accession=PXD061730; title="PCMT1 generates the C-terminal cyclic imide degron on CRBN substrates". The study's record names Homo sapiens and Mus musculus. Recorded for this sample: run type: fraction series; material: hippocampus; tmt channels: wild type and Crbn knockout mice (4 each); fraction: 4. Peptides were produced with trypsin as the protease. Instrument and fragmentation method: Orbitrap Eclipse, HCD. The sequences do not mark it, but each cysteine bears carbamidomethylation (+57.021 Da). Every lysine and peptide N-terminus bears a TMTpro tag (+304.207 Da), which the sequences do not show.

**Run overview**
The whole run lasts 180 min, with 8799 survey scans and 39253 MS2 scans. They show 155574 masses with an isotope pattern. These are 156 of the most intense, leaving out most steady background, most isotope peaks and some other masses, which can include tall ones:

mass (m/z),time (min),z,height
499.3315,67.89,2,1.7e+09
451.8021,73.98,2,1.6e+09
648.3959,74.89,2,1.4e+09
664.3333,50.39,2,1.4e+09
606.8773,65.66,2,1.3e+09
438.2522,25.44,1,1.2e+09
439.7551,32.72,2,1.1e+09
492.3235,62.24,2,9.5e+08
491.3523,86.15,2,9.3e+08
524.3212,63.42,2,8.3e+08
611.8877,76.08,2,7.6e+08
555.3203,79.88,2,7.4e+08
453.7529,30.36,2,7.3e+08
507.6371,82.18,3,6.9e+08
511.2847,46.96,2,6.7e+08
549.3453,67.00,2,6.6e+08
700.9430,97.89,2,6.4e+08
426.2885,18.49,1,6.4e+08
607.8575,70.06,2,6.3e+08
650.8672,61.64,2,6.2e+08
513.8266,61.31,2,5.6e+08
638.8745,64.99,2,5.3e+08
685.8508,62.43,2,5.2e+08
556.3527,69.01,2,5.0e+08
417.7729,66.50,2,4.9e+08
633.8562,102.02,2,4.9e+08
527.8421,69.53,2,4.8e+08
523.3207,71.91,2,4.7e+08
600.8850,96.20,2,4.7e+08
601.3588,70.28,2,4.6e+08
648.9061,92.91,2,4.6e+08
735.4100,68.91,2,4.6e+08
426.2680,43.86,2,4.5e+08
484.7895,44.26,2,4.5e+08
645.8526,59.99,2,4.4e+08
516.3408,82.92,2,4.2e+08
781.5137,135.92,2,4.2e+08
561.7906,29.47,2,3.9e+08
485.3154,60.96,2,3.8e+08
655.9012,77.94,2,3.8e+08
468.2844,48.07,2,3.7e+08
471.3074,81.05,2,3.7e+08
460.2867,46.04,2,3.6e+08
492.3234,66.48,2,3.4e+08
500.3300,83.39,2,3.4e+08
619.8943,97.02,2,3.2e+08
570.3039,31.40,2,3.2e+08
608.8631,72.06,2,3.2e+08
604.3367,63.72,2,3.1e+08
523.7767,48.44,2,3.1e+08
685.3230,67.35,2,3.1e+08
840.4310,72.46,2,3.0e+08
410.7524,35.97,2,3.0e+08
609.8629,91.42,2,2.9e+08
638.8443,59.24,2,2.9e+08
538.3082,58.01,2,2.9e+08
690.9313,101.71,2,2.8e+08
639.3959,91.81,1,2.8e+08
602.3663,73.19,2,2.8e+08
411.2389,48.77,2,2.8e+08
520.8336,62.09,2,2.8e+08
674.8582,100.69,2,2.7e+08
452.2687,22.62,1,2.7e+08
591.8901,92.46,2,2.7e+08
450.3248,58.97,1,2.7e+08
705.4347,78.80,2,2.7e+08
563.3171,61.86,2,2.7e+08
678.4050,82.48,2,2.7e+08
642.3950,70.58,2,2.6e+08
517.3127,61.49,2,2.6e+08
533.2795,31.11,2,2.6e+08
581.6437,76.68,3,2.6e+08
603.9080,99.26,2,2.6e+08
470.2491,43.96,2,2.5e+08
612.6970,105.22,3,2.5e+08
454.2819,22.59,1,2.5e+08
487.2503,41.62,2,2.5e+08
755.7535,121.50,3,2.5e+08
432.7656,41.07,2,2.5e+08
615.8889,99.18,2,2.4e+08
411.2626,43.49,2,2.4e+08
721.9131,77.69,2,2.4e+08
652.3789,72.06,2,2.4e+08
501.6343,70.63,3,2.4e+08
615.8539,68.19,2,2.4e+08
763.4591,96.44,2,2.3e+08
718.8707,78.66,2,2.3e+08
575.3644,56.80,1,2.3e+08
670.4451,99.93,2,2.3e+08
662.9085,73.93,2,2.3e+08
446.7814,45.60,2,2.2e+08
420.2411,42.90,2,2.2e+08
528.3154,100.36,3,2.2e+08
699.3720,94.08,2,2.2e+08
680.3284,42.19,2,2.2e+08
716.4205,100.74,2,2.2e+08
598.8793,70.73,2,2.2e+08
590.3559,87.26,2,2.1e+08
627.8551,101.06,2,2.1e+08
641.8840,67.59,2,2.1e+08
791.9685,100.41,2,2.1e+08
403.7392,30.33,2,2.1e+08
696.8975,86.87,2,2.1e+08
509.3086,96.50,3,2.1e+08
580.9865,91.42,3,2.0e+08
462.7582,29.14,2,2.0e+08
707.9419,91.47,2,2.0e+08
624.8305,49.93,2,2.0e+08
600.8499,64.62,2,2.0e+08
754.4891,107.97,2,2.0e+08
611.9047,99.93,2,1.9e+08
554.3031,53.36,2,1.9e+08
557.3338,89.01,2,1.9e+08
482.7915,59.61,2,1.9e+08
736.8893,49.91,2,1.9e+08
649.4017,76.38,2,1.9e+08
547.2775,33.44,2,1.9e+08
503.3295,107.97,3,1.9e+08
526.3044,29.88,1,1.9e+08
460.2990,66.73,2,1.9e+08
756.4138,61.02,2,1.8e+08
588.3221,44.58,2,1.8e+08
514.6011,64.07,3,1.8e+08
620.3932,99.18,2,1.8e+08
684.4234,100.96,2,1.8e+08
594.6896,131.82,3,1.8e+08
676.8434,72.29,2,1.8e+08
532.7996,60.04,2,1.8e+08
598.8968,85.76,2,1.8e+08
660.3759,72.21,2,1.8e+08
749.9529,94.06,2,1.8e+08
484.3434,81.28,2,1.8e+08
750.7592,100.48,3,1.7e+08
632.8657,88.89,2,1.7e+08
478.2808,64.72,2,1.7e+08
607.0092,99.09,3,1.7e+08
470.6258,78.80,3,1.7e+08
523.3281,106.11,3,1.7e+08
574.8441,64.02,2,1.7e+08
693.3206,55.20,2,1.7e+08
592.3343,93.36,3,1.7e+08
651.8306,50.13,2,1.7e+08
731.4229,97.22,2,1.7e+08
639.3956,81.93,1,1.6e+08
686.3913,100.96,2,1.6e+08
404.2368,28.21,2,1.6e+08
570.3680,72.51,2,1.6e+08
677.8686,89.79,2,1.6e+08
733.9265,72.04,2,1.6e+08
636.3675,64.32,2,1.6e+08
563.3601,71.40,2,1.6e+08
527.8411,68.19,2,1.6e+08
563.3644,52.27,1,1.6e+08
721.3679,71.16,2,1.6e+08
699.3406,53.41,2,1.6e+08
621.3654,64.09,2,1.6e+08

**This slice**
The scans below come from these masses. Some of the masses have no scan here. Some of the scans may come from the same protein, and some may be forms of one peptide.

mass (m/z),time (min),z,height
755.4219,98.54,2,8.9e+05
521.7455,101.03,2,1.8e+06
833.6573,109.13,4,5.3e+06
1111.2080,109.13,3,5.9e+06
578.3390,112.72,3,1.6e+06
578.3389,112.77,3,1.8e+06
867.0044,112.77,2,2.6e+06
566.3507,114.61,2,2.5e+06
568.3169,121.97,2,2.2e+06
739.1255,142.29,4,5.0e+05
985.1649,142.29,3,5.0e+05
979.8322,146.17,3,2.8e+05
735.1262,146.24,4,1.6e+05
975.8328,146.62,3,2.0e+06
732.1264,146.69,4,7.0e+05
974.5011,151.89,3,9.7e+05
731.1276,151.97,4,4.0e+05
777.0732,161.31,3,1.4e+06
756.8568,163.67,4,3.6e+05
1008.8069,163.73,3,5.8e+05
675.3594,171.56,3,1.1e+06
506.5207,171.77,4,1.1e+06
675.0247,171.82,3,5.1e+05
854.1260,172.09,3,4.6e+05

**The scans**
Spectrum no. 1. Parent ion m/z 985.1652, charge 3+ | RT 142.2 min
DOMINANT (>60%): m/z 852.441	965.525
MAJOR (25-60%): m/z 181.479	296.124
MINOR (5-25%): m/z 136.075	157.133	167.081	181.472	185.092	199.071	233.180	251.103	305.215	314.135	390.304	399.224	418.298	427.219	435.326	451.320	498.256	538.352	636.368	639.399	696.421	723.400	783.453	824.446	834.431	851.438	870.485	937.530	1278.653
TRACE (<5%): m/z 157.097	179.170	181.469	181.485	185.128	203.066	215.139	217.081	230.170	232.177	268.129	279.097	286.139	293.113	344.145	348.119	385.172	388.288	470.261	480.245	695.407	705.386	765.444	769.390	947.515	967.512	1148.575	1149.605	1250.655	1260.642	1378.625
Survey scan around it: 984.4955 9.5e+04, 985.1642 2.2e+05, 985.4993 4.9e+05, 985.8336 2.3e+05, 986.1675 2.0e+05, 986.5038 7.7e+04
Ions assigned: 451.320 -> y1 +K, 538.352 -> y2 +S, 639.399 -> y3 +T, 696.421 -> y4 +G, 783.453 -> y5 +S, 870.485 -> y6 +S, 1148.575 -> y8 +YD, 1378.625 -> y10 +DD, 418.298 -> b1 +L, 636.368 -> b2 +W(diox), 723.400 -> b3 +S, 852.441 -> b4 +E, 965.525 -> b5 +I, 1149.605 -> b7 +PS, 1278.653 -> b8 +E, 765.444 -> y5-H2O, 705.386 -> b3-H2O, 834.431 -> b4-H2O, 947.515 -> b5-H2O, 1260.642 -> b8-H2O, 390.304 -> a1, 695.407 -> a3, 824.446 -> a4, 937.530 -> a5, 1250.655 -> a8, 157.097 -> internal PS-CO, 157.133 -> internal IA-CO, 167.081 -> internal PS-H2O, 185.092 -> internal PS, 185.128 -> internal IA, 199.071 -> internal SE-H2O, 203.066 -> internal DS, 217.081 -> internal SE, 251.103 -> internal DY-CO, 279.097 -> internal DY, 296.124 -> internal PSE-H2O, 314.135 -> internal PSE, 344.145 -> internal IDD, 427.219 -> internal SEIP, 498.256 -> internal PSEIA, 136.075 -> Y immonium, 305.215 -> cleaved tag
Sequence: LW(diox)SEIPSEIAIDDYDSSGTSK
How sure: 0.90
Source protein: Inositol 1,4,5-trisphosphate-gated calcium channel ITPR1 (Itpr1, P11881)

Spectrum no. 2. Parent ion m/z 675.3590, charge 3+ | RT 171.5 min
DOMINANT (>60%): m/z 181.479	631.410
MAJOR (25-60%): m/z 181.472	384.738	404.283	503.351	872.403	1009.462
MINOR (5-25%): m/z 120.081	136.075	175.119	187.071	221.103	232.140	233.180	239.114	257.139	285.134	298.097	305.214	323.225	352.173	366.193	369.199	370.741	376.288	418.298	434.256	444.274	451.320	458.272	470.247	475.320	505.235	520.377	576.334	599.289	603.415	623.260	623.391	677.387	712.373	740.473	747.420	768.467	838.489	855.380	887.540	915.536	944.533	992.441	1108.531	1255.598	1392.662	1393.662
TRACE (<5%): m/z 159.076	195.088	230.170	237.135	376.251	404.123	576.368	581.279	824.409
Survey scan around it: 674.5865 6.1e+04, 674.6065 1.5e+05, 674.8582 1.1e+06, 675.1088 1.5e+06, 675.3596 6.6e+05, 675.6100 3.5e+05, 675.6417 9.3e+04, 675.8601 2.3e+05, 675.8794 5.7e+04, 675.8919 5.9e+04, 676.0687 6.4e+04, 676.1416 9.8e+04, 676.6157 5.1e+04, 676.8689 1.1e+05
Ions assigned: 175.119 -> y1 +R, 232.140 -> y2 +G, 369.199 -> y3 +H, 470.247 -> y4 +T, 599.289 -> y5 +E, 712.373 -> y6 +I, 872.403 -> y7 +C, 1009.462 -> y8 +H, 505.235 -> y8++, 1108.531 -> y9 +V, 1255.598 -> y10 +F, 1392.662 -> y11 +H, 404.283 -> b1 +V, 503.351 -> b2 +V, 631.410 -> b3 +Q, 768.467 -> b4 +H, 384.738 -> b4++, 915.536 -> b5 +F, 458.272 -> b5++, 576.334 -> b7++ +VH, 352.173 -> y3-NH3, 581.279 -> y5-H2O, 855.380 -> y7-NH3, 992.441 -> y8-NH3, 376.288 -> a1, 603.415 -> a3, 740.473 -> a4, 887.540 -> a5, 195.088 -> internal HG, 221.103 -> internal TH-H2O, 237.135 -> internal VH, 239.114 -> internal TH, 257.139 -> internal HF-CO, 285.134 -> internal HF, 298.097 -> internal HC, 120.081 -> F immonium, 305.214 -> cleaved tag, 1393.662 -> y11 isotope
Sequence: VVQHFVHCIETHGR selected as M+1
How sure: 0.99
Source protein: Inositol 1,4,5-trisphosphate-gated calcium channel ITPR1 (Itpr1, P11881) (or a close relative)

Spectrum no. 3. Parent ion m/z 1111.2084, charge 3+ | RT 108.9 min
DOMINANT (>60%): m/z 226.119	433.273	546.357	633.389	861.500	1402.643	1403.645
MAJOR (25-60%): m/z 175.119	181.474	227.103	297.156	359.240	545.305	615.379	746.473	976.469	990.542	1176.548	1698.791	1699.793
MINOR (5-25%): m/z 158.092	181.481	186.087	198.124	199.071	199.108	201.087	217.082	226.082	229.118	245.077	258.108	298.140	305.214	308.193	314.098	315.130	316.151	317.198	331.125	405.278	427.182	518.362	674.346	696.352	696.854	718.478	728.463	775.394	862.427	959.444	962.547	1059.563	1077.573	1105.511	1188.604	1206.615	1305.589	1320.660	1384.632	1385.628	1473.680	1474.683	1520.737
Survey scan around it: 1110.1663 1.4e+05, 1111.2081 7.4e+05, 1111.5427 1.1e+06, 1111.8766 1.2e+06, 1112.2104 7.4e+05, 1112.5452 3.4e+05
Ions assigned: 175.119 -> y1 +R, 359.240 -> y3 +AL, 545.305 -> y5 +GE, 674.346 -> y6 +E, 775.394 -> y7 +T, 862.427 -> y8 +S, 976.469 -> y9 +N, 1105.511 -> y10 +E, 1176.548 -> y11 +A, 1305.589 -> y12 +E, 1402.643 -> y13 +P, 1473.680 -> y14 +A, 1698.791 -> y16 +PQ, 433.273 -> b1 +Q, 546.357 -> b2 +I, 633.389 -> b3 +S, 746.473 -> b4 +I, 861.500 -> b5 +D, 990.542 -> b6 +E, 1077.573 -> b7 +S, 1206.615 -> b8 +E, 1320.660 -> b9 +N, 1520.737 -> b11 +AE, 158.092 -> y1-NH3, 959.444 -> y9-NH3, 1384.632 -> y13-H2O, 1385.628 -> y13-NH3, 615.379 -> b3-H2O, 728.463 -> b4-H2O, 1059.563 -> b7-H2O, 1188.604 -> b8-H2O, 405.278 -> a1, 518.362 -> a2, 718.478 -> a4, 962.547 -> a6, 186.087 -> internal NA, 198.124 -> internal PQ-CO, 199.071 -> internal ES-H2O, 199.108 -> internal PE-CO, 201.087 -> internal AE, 217.082 -> internal ES, 226.119 -> internal PQ, 227.103 -> internal PE, 229.118 -> internal ID, 245.077 -> internal DE, 258.108 -> internal GEA, 297.156 -> internal PQA, 298.140 -> internal APE, 315.130 -> internal ENA, 316.151 -> internal SID, 331.125 -> internal SEN, 427.182 -> internal PEAE, 305.214 -> cleaved tag, 1403.645 -> y13 isotope, 1474.683 -> y14 isotope, 1699.793 -> y16 isotope
Sequence: QISIDESENAELPQAPEAENSTEGEALR
How sure: 0.99
Source protein: a variant or close relative of Inositol 1,4,5-trisphosphate-gated calcium channel ITPR1 (Itpr1, P11881)

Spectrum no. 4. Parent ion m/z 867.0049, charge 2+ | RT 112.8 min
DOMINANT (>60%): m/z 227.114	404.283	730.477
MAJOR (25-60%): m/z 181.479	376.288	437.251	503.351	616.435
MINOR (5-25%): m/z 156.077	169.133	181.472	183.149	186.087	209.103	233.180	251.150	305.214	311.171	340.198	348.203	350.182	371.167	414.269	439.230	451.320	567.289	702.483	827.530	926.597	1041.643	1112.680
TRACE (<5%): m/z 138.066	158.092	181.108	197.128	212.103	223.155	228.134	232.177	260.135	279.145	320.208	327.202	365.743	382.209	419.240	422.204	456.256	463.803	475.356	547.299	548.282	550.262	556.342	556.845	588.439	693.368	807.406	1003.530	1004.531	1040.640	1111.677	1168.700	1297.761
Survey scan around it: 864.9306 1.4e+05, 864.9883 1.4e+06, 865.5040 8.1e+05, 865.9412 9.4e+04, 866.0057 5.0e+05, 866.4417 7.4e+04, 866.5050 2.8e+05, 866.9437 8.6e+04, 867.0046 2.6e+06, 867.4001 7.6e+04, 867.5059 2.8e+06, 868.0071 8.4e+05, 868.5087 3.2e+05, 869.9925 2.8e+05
Ions assigned: 227.114 -> y2 +HA, 340.198 -> y3 +L, 437.251 -> y4 +P, 693.368 -> y7 +AGQ, 807.406 -> y8 +N, 1003.530 -> y10 +PV, 404.283 -> b1 +V, 503.351 -> b2 +V, 616.435 -> b3 +L, 730.477 -> b4 +N, 827.530 -> b5 +P, 926.597 -> b6 +V, 1040.640 -> b7 +N, 1111.677 -> b8 +A, 1168.700 -> b9 +G, 209.103 -> y2-H2O, 419.240 -> y4-H2O, 548.282 -> y5-NH3, 376.288 -> a1, 475.356 -> a2, 588.439 -> a3, 702.483 -> a4, 158.092 -> internal NA-CO, 169.133 -> internal PV-CO, 186.087 -> internal NA, 197.128 -> internal PV, 212.103 -> internal NP, 223.155 -> internal LH-CO, 228.134 -> internal LN, 251.150 -> internal LH, 311.171 -> internal NPV, 327.202 -> internal VLN, 348.203 -> internal PLH, 371.167 -> internal NAGQ, 382.209 -> internal PVNA, 439.230 -> internal PVNAG, 567.289 -> internal PVNAGQ, 305.214 -> cleaved tag
Sequence: VVLNPVNAGQPLHA
How sure: 0.99
Source protein: Inositol 1,4,5-trisphosphate-gated calcium channel ITPR1 (Itpr1, P11881)

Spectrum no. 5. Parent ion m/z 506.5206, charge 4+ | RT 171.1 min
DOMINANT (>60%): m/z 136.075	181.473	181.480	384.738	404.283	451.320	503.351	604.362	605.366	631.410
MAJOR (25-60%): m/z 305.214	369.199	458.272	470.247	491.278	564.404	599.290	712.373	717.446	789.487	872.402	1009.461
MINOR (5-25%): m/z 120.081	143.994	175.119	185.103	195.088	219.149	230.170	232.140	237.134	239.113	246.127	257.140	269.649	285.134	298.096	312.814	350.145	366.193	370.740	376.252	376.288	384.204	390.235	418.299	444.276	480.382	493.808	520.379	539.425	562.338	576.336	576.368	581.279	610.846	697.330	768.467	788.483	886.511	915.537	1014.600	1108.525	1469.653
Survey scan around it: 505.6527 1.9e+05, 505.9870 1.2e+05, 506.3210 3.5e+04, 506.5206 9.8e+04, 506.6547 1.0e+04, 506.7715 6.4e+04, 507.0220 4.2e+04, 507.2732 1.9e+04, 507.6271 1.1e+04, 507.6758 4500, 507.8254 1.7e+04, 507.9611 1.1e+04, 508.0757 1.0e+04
Ions assigned: 175.119 -> y1 +R, 232.140 -> y2 +G, 369.199 -> y3 +H, 185.103 -> y3++, 470.247 -> y4 +T, 599.290 -> y5 +E, 712.373 -> y6 +I, 872.402 -> y7 +C, 1009.461 -> y8 +H, 1108.525 -> y9 +V, 404.283 -> b1 +V, 503.351 -> b2 +V, 631.410 -> b3 +Q, 768.467 -> b4 +H, 384.738 -> b4++, 915.537 -> b5 +F, 458.272 -> b5++, 1014.600 -> b6 +V, 576.336 -> b7++ +H, 581.279 -> y5-H2O, 376.288 -> a1, 195.088 -> internal HG, 237.134 -> internal VH, 239.113 -> internal TH, 257.140 -> internal HF-CO, 285.134 -> internal HF, 298.096 -> internal HC, 384.204 -> internal HFV, 120.081 -> F immonium, 305.214 -> cleaved tag
Sequence: VVQHFVHCIETHGR
How sure: 0.99
Source protein: Inositol 1,4,5-trisphosphate-gated calcium channel ITPR1 (Itpr1, P11881) (or a close relative)

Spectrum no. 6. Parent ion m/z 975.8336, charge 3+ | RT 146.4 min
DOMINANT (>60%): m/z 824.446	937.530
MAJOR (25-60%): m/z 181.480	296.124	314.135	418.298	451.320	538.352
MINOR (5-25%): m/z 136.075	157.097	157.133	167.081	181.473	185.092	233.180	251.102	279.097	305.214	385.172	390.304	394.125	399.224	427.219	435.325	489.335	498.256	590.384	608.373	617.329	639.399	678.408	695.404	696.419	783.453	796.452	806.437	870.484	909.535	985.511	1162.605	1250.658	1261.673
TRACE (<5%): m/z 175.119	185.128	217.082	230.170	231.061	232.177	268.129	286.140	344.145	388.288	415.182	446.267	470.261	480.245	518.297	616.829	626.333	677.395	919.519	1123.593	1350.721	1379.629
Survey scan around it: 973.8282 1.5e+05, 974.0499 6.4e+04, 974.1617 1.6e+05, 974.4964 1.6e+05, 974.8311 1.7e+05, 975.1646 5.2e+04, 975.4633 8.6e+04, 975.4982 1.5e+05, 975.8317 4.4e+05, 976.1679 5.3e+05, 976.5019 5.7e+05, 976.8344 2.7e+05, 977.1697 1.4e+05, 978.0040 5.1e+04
Against scan 1, the neutral mass is about 27.99 Da lighter. The peaks in common include scan 1's b1, y1, y2, y3, y4, y5 and y6. Moved by the same mass: scan 1's b2 to 608.373, b3 to 695.404, b4 to 824.446, b5 to 937.530, b8 to 1250.658.
Ions assigned: 451.320 -> y1 +K, 538.352 -> y2 +S, 639.399 -> y3 +T, 696.419 -> y4 +G, 783.453 -> y5 +S, 870.484 -> y6 +S, 985.511 -> y7 +D, 418.298 -> b1 +L, 608.373 -> b2 +W(kyn), 695.404 -> b3 +S, 824.446 -> b4 +E, 937.530 -> b5 +I, 1250.658 -> b8 +PSE, 678.408 -> y4-H2O, 677.395 -> b3-H2O, 806.437 -> b4-H2O, 919.519 -> b5-H2O, 390.304 -> a1, 796.452 -> a4, 909.535 -> a5, 157.097 -> internal PS-CO, 157.133 -> internal IA-CO, 167.081 -> internal PS-H2O, 185.092 -> internal PS, 185.128 -> internal IA, 217.082 -> internal SE, 231.061 -> internal DD, 251.102 -> internal DY-CO, 279.097 -> internal DY, 296.124 -> internal PSE-H2O, 314.135 -> internal PSE, 344.145 -> internal IDD, 394.125 -> internal DDY, 415.182 -> internal AIDD, 427.219 -> internal SEIP, 498.256 -> internal PSEIA, 136.075 -> Y immonium, 305.214 -> cleaved tag
Sequence: LW(kyn)SEIPSEIAIDDYDSSGTSK
How sure: 0.90
Source protein: Inositol 1,4,5-trisphosphate-gated calcium channel ITPR1 (Itpr1, P11881)

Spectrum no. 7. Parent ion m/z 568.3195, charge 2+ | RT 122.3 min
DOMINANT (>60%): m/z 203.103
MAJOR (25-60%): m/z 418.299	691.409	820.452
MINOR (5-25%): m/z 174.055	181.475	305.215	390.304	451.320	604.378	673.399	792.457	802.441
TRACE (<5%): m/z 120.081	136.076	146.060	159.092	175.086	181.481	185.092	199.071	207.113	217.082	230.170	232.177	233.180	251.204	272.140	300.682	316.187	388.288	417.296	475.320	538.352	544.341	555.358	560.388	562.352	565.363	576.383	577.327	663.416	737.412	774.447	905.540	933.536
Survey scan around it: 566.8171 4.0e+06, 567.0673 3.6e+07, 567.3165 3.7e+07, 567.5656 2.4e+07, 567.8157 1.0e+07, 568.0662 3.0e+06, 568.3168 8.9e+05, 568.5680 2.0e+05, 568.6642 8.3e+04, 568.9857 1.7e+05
Ions assigned: 203.103 -> y2 +PS, 316.187 -> y3 +I, 418.299 -> b1 +L, 604.378 -> b2 +W, 691.409 -> b3 +S, 820.452 -> b4 +E, 933.536 -> b5 +I, 185.092 -> y2-H2O, 673.399 -> b3-H2O, 802.441 -> b4-H2O, 390.304 -> a1, 576.383 -> a2, 663.416 -> a3, 792.457 -> a4, 905.540 -> a5, 199.071 -> internal SE-H2O, 217.082 -> internal SE, 159.092 -> W immonium, 305.215 -> cleaved tag
Sequence: LWSEIPS
How sure: 0.90
Source protein: Inositol 1,4,5-trisphosphate-gated calcium channel ITPR1 (Itpr1, P11881)

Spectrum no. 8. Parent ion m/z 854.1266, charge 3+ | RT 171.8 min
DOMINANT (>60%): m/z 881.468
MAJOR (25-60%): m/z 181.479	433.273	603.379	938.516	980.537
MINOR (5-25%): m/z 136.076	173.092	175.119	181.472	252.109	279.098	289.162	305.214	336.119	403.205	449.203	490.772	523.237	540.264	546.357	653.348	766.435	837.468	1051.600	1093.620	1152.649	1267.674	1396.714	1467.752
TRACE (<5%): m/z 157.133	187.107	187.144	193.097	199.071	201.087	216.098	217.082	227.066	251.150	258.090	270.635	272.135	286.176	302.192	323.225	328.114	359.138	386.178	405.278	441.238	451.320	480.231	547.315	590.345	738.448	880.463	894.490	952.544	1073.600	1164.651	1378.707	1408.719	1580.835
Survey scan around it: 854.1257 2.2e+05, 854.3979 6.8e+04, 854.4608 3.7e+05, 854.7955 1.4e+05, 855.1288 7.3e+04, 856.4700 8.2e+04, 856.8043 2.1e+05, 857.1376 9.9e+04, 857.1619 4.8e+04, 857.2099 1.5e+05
Ions assigned: 175.119 -> y1 +R, 289.162 -> y2 +N, 403.205 -> y3 +N, 540.264 -> y4 +H, 270.635 -> y4++, 653.348 -> y5 +L, 837.468 -> y7 +AL, 938.516 -> y8 +T, 1051.600 -> y9 +I, 1152.649 -> y10 +T, 1267.674 -> y11 +D, 1396.714 -> y12 +E, 1467.752 -> y13 +A, 1580.835 -> y14 +L, 433.273 -> b1 +Q, 546.357 -> b2 +I, 603.379 -> b3 +G, 766.435 -> b4 +Y, 881.468 -> b5 +D, 980.537 -> b6 +V, 1093.620 -> b7 +L, 1164.651 -> b8 +A, 1408.719 -> b10 +ED, 272.135 -> y2-NH3, 386.178 -> y3-NH3, 523.237 -> y4-NH3, 1378.707 -> y12-H2O, 405.278 -> a1, 738.448 -> a4, 952.544 -> a6, 173.092 -> internal TA, 199.071 -> internal DT-H2O, 201.087 -> internal AE, 217.082 -> internal DT, 251.150 -> internal LH, 252.109 -> internal HN, 279.098 -> internal YD, 286.176 -> internal ITA, 336.119 -> internal GYD, 449.203 -> internal IGYD, 136.076 -> Y immonium, 305.214 -> cleaved tag
Sequence: QIGYDVLAEDTITALLHNNR
How sure: 0.99
Source protein: Inositol 1,4,5-trisphosphate-gated calcium channel ITPR1 (Itpr1, P11881)

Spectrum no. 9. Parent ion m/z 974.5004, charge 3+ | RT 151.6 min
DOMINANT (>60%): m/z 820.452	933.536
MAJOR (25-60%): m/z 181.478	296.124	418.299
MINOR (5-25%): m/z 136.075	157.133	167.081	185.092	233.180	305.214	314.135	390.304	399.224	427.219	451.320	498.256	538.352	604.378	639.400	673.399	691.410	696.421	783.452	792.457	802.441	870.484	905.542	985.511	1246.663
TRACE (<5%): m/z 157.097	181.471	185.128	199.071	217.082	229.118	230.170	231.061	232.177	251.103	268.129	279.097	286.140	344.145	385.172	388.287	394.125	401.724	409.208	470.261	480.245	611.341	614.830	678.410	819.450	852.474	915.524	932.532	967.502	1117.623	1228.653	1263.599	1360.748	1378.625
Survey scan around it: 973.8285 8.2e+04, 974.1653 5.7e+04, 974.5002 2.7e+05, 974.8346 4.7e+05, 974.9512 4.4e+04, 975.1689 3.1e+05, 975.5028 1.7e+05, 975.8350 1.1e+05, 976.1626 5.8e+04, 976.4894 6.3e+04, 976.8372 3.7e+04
Compared with scan 6, this peptide measures about 4.00 Da lighter. The peaks in common include scan 6's b1, y1, y2, y3, y4, y5, y6 and y7. Moved by the same mass: scan 6's b2 to 604.378, b3 to 691.410, b4 to 820.452, b5 to 933.536, b8 to 1246.663.
Ions assigned: 451.320 -> y1 +K, 538.352 -> y2 +S, 639.400 -> y3 +T, 696.421 -> y4 +G, 783.452 -> y5 +S, 870.484 -> y6 +S, 985.511 -> y7 +D, 1263.599 -> y9 +DY, 1378.625 -> y10 +D, 418.299 -> b1 +L, 604.378 -> b2 +W, 691.410 -> b3 +S, 820.452 -> b4 +E, 933.536 -> b5 +I, 1117.623 -> b7 +PS, 1246.663 -> b8 +E, 678.410 -> y4-H2O, 852.474 -> y6-H2O, 967.502 -> y7-H2O, 673.399 -> b3-H2O, 802.441 -> b4-H2O, 915.524 -> b5-H2O, 1228.653 -> b8-H2O, 390.304 -> a1, 792.457 -> a4, 905.542 -> a5, 157.097 -> internal PS-CO, 157.133 -> internal IA-CO, 167.081 -> internal PS-H2O, 185.092 -> internal PS, 185.128 -> internal IA, 199.071 -> internal SE-H2O, 217.082 -> internal SE, 229.118 -> internal ID, 231.061 -> internal DD, 251.103 -> internal DY-CO, 279.097 -> internal DY, 296.124 -> internal PSE-H2O, 314.135 -> internal PSE, 344.145 -> internal IDD, 394.125 -> internal DDY, 427.219 -> internal SEIP, 498.256 -> internal PSEIA, 611.341 -> internal PSEIAI, 136.075 -> Y immonium, 305.214 -> cleaved tag
Sequence: LWSEIPSEIAIDDYDSSGTSK
How sure: 0.99
Source protein: Inositol 1,4,5-trisphosphate-gated calcium channel ITPR1 (Itpr1, P11881)

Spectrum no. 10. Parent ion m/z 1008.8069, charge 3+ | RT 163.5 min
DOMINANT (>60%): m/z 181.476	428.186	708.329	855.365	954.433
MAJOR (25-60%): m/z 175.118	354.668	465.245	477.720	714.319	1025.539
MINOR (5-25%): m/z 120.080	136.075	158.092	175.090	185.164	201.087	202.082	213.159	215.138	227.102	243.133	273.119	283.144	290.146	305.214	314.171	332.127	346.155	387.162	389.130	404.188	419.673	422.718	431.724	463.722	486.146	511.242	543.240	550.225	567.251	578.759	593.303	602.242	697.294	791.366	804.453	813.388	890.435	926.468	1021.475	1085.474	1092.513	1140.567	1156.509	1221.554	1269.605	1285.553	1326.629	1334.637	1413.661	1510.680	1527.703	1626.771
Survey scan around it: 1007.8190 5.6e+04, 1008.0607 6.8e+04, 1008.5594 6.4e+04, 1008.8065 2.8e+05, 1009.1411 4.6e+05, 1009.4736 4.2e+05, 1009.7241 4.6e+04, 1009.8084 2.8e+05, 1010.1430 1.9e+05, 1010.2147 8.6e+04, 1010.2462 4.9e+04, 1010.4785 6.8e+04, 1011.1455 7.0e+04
Ions assigned: 175.118 -> y1 +R, 290.146 -> y2 +D, 404.188 -> y3 +N, 567.251 -> y4 +Y, 714.319 -> y5 +F, 813.388 -> y6 +V, 926.468 -> y7 +L, 1025.539 -> y8 +V, 1140.567 -> y9 +D, 1269.605 -> y10 +E, 1326.629 -> y11 +G, 1413.661 -> y12 +S, 1527.703 -> y13 +N, 1626.771 -> y14 +V, 465.245 -> b1 +C, 593.303 -> b2 +Q, 708.329 -> b3 +D, 855.365 -> b4 +M(ox), 954.433 -> b5 +V, 1085.474 -> b6 +M, 1156.509 -> b7 +A, 1285.553 -> b8 +E, 158.092 -> y1-NH3, 273.119 -> y2-NH3, 387.162 -> y3-NH3, 550.225 -> y4-NH3, 697.294 -> y5-NH3, 1510.680 -> y13-NH3, 791.366 -> b4-CH4SO, 890.435 -> b5-CH4SO, 1021.475 -> b6-CH4SO, 1092.513 -> b7-CH4SO, 1221.554 -> b8-CH4SO, 1334.637 -> b9-CH4SO, 185.164 -> internal LV-CO, 201.087 -> internal AE, 202.082 -> internal NS, 213.159 -> internal LV, 215.138 -> internal EL-CO, 243.133 -> internal EL, 314.171 -> internal AEL, 332.127 -> internal MAE, 389.130 -> internal SGED, 120.080 -> F immonium, 136.075 -> Y immonium, 305.214 -> cleaved tag
Sequence: CQDM(ox)VMAELVNSGEDVLVFYNDR
How sure: 0.99
Source protein: Inositol 1,4,5-trisphosphate-gated calcium channel ITPR1 (Itpr1, P11881)

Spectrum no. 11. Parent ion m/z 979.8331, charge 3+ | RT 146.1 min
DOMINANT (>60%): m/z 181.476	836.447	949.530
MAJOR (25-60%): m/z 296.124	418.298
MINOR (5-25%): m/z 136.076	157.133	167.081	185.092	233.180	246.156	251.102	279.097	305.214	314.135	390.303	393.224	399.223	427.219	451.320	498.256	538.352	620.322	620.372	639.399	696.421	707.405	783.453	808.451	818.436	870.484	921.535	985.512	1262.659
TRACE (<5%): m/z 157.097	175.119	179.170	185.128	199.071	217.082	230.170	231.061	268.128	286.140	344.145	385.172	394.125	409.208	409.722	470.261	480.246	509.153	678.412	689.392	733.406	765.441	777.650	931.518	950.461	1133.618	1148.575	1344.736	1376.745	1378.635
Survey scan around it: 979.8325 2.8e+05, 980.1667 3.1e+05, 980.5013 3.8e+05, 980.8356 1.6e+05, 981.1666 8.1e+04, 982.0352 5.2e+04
Relative to scan 9, this peptide measures about 16.00 Da heavier. The peaks in common include scan 9's y1, y2, y3, y4, y5, y6, y7 and y10. Moved by the same mass: scan 9's b2 to 620.372, b3 to 707.405, b4 to 836.447, b5 to 949.530, b7 to 1133.618.
Ions assigned: 451.320 -> y1 +K, 538.352 -> y2 +S, 639.399 -> y3 +T, 696.421 -> y4 +G, 783.453 -> y5 +S, 870.484 -> y6 +S, 985.512 -> y7 +D, 1148.575 -> y8 +Y, 1378.635 -> y10 +DD, 418.298 -> b1 +L, 620.372 -> b2 +W(ox), 707.405 -> b3 +S, 836.447 -> b4 +E, 949.530 -> b5 +I, 1133.618 -> b7 +PS, 1262.659 -> b8 +E, 678.412 -> y4-H2O, 765.441 -> y5-H2O, 689.392 -> b3-H2O, 818.436 -> b4-H2O, 931.518 -> b5-H2O, 390.303 -> a1, 808.451 -> a4, 921.535 -> a5, 157.097 -> internal PS-CO, 157.133 -> internal IA-CO, 167.081 -> internal PS-H2O, 185.092 -> internal PS, 185.128 -> internal IA, 199.071 -> internal SE-H2O, 217.082 -> internal SE, 231.061 -> internal DD, 251.102 -> internal DY-CO, 279.097 -> internal DY, 296.124 -> internal PSE-H2O, 314.135 -> internal PSE, 344.145 -> internal IDD, 394.125 -> internal DDY, 427.219 -> internal SEIP, 498.256 -> internal PSEIA, 509.153 -> internal DDYD, 136.076 -> Y immonium, 305.214 -> cleaved tag
Sequence: LW(ox)SEIPSEIAIDDYDSSGTSK
How sure: 0.90
Source protein: Inositol 1,4,5-trisphosphate-gated calcium channel ITPR1 (Itpr1, P11881)

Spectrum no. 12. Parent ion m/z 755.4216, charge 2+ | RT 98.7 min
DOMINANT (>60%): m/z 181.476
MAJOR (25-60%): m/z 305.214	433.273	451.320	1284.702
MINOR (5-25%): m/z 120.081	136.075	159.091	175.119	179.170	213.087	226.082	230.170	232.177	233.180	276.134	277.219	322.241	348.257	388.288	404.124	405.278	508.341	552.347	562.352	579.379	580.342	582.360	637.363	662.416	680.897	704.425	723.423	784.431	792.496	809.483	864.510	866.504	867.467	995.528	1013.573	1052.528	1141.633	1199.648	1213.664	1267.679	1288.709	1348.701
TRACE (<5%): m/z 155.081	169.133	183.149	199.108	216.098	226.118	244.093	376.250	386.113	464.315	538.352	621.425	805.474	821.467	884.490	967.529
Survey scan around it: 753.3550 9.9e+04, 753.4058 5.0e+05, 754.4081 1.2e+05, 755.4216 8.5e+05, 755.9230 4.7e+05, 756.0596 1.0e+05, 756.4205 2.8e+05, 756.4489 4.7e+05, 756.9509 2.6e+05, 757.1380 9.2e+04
Ions assigned: 451.320 -> y1 +K, 579.379 -> y2 +Q, 433.273 -> b1 +Q, 580.342 -> b2 +F, 637.363 -> b3 +G, 784.431 -> b4 +F, 562.352 -> y2-NH3, 662.416 -> y3-CH4SO, 809.483 -> y4-CH4SO, 866.504 -> y5-CH4SO, 1013.573 -> y6-CH4SO, 867.467 -> b5-CH4SO, 995.528 -> b6-CH4SO, 405.278 -> a1, 552.347 -> a2, 723.423 -> parent-CH4SO++, 120.081 -> F immonium, 305.214 -> cleaved tag
Sequence: QFGFM(ox)QK
How sure: 0.99
Source protein: Inositol 1,4,5-trisphosphate-gated calcium channel ITPR1 (Itpr1, P11881)

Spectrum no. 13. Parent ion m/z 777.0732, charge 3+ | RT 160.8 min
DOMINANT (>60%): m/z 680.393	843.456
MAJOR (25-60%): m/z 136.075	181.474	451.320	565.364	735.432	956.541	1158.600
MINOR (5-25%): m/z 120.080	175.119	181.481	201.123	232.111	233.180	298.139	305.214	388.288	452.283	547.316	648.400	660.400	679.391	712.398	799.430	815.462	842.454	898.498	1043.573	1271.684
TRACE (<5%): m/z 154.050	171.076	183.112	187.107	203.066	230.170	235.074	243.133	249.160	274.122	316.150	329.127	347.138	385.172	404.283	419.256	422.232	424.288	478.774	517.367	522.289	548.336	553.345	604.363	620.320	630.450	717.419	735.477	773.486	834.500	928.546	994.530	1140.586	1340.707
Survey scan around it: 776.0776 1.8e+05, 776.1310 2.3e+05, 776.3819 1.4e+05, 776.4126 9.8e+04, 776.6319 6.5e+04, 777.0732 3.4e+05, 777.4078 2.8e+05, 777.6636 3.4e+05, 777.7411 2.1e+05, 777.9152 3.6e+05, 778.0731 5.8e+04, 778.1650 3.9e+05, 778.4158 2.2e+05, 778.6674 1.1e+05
Ions assigned: 451.320 -> y1 +K, 712.398 -> y3 +M(ox)N, 799.430 -> y4 +S, 898.498 -> y5 +V, 452.283 -> b1 +F, 565.364 -> b2 +L, 680.393 -> b3 +D, 843.456 -> b4 +Y, 956.541 -> b5 +L, 1043.573 -> b6 +S, 1158.600 -> b7 +D, 1271.684 -> b8 +L, 548.336 -> y2-NH3, 648.400 -> y3-CH4SO, 735.432 -> y4-CH4SO, 834.500 -> y5-CH4SO, 994.530 -> y6-CH4SO, 1140.586 -> b7-H2O, 424.288 -> a1, 815.462 -> a4, 928.546 -> a5, 183.112 -> internal LS-H2O, 187.107 -> internal VS, 201.123 -> internal LS, 203.066 -> internal SD, 235.074 -> internal SM(ox), 274.122 -> internal LC, 298.139 -> internal LSD-H2O, 316.150 -> internal LSD, 329.127 -> internal CVS-H2O, 347.138 -> internal CVS, 120.080 -> F immonium, 136.075 -> Y immonium, 305.214 -> cleaved tag
Sequence: FLDYLSDLCVSM(ox)NK
How sure: 0.99
Source protein: Inositol 1,4,5-trisphosphate-gated calcium channel ITPR1 (Itpr1, P11881)

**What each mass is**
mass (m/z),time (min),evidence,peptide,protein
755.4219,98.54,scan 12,QFGFM(ox)QK,Itpr1
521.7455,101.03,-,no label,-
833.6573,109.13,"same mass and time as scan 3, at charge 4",QISIDESENAELPQAPEAENSTEGEALR,a variant or close relative of Itpr1
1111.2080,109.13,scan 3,QISIDESENAELPQAPEAENSTEGEALR,a variant or close relative of Itpr1
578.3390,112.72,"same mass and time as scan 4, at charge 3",VVLNPVNAGQPLHA,Itpr1
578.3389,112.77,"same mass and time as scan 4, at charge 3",VVLNPVNAGQPLHA,Itpr1
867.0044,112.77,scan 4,VVLNPVNAGQPLHA,Itpr1
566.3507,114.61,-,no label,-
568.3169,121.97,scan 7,LWSEIPS,Itpr1
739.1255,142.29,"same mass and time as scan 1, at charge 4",LW(diox)SEIPSEIAIDDYDSSGTSK,Itpr1
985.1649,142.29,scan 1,LW(diox)SEIPSEIAIDDYDSSGTSK,Itpr1
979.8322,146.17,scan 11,LW(ox)SEIPSEIAIDDYDSSGTSK,Itpr1
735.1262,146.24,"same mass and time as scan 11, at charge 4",LW(ox)SEIPSEIAIDDYDSSGTSK,Itpr1
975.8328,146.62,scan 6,LW(kyn)SEIPSEIAIDDYDSSGTSK,Itpr1
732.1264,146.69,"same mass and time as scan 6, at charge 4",LW(kyn)SEIPSEIAIDDYDSSGTSK,Itpr1
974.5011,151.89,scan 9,LWSEIPSEIAIDDYDSSGTSK,Itpr1
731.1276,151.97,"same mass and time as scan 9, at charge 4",LWSEIPSEIAIDDYDSSGTSK,Itpr1
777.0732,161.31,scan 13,FLDYLSDLCVSM(ox)NK,Itpr1
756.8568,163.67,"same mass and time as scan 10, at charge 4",CQDM(ox)VMAELVNSGEDVLVFYNDR,Itpr1
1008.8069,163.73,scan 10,CQDM(ox)VMAELVNSGEDVLVFYNDR,Itpr1
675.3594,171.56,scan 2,VVQHFVHCIETHGR selected as M+1,Itpr1 (or a close relative)
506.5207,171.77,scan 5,VVQHFVHCIETHGR,Itpr1 (or a close relative)
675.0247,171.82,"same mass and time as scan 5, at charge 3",VVQHFVHCIETHGR,Itpr1 (or a close relative)
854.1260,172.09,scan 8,QIGYDVLAEDTITALLHNNR,Itpr1

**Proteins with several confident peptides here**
- Scans 1, 2, 3, 4, 5, 6, 7, 8, 9, 10, 11, 12 and 13: 9 peptides of Inositol 1,4,5-trisphosphate-gated calcium channel ITPR1 (Itpr1, P11881) or of its close relatives.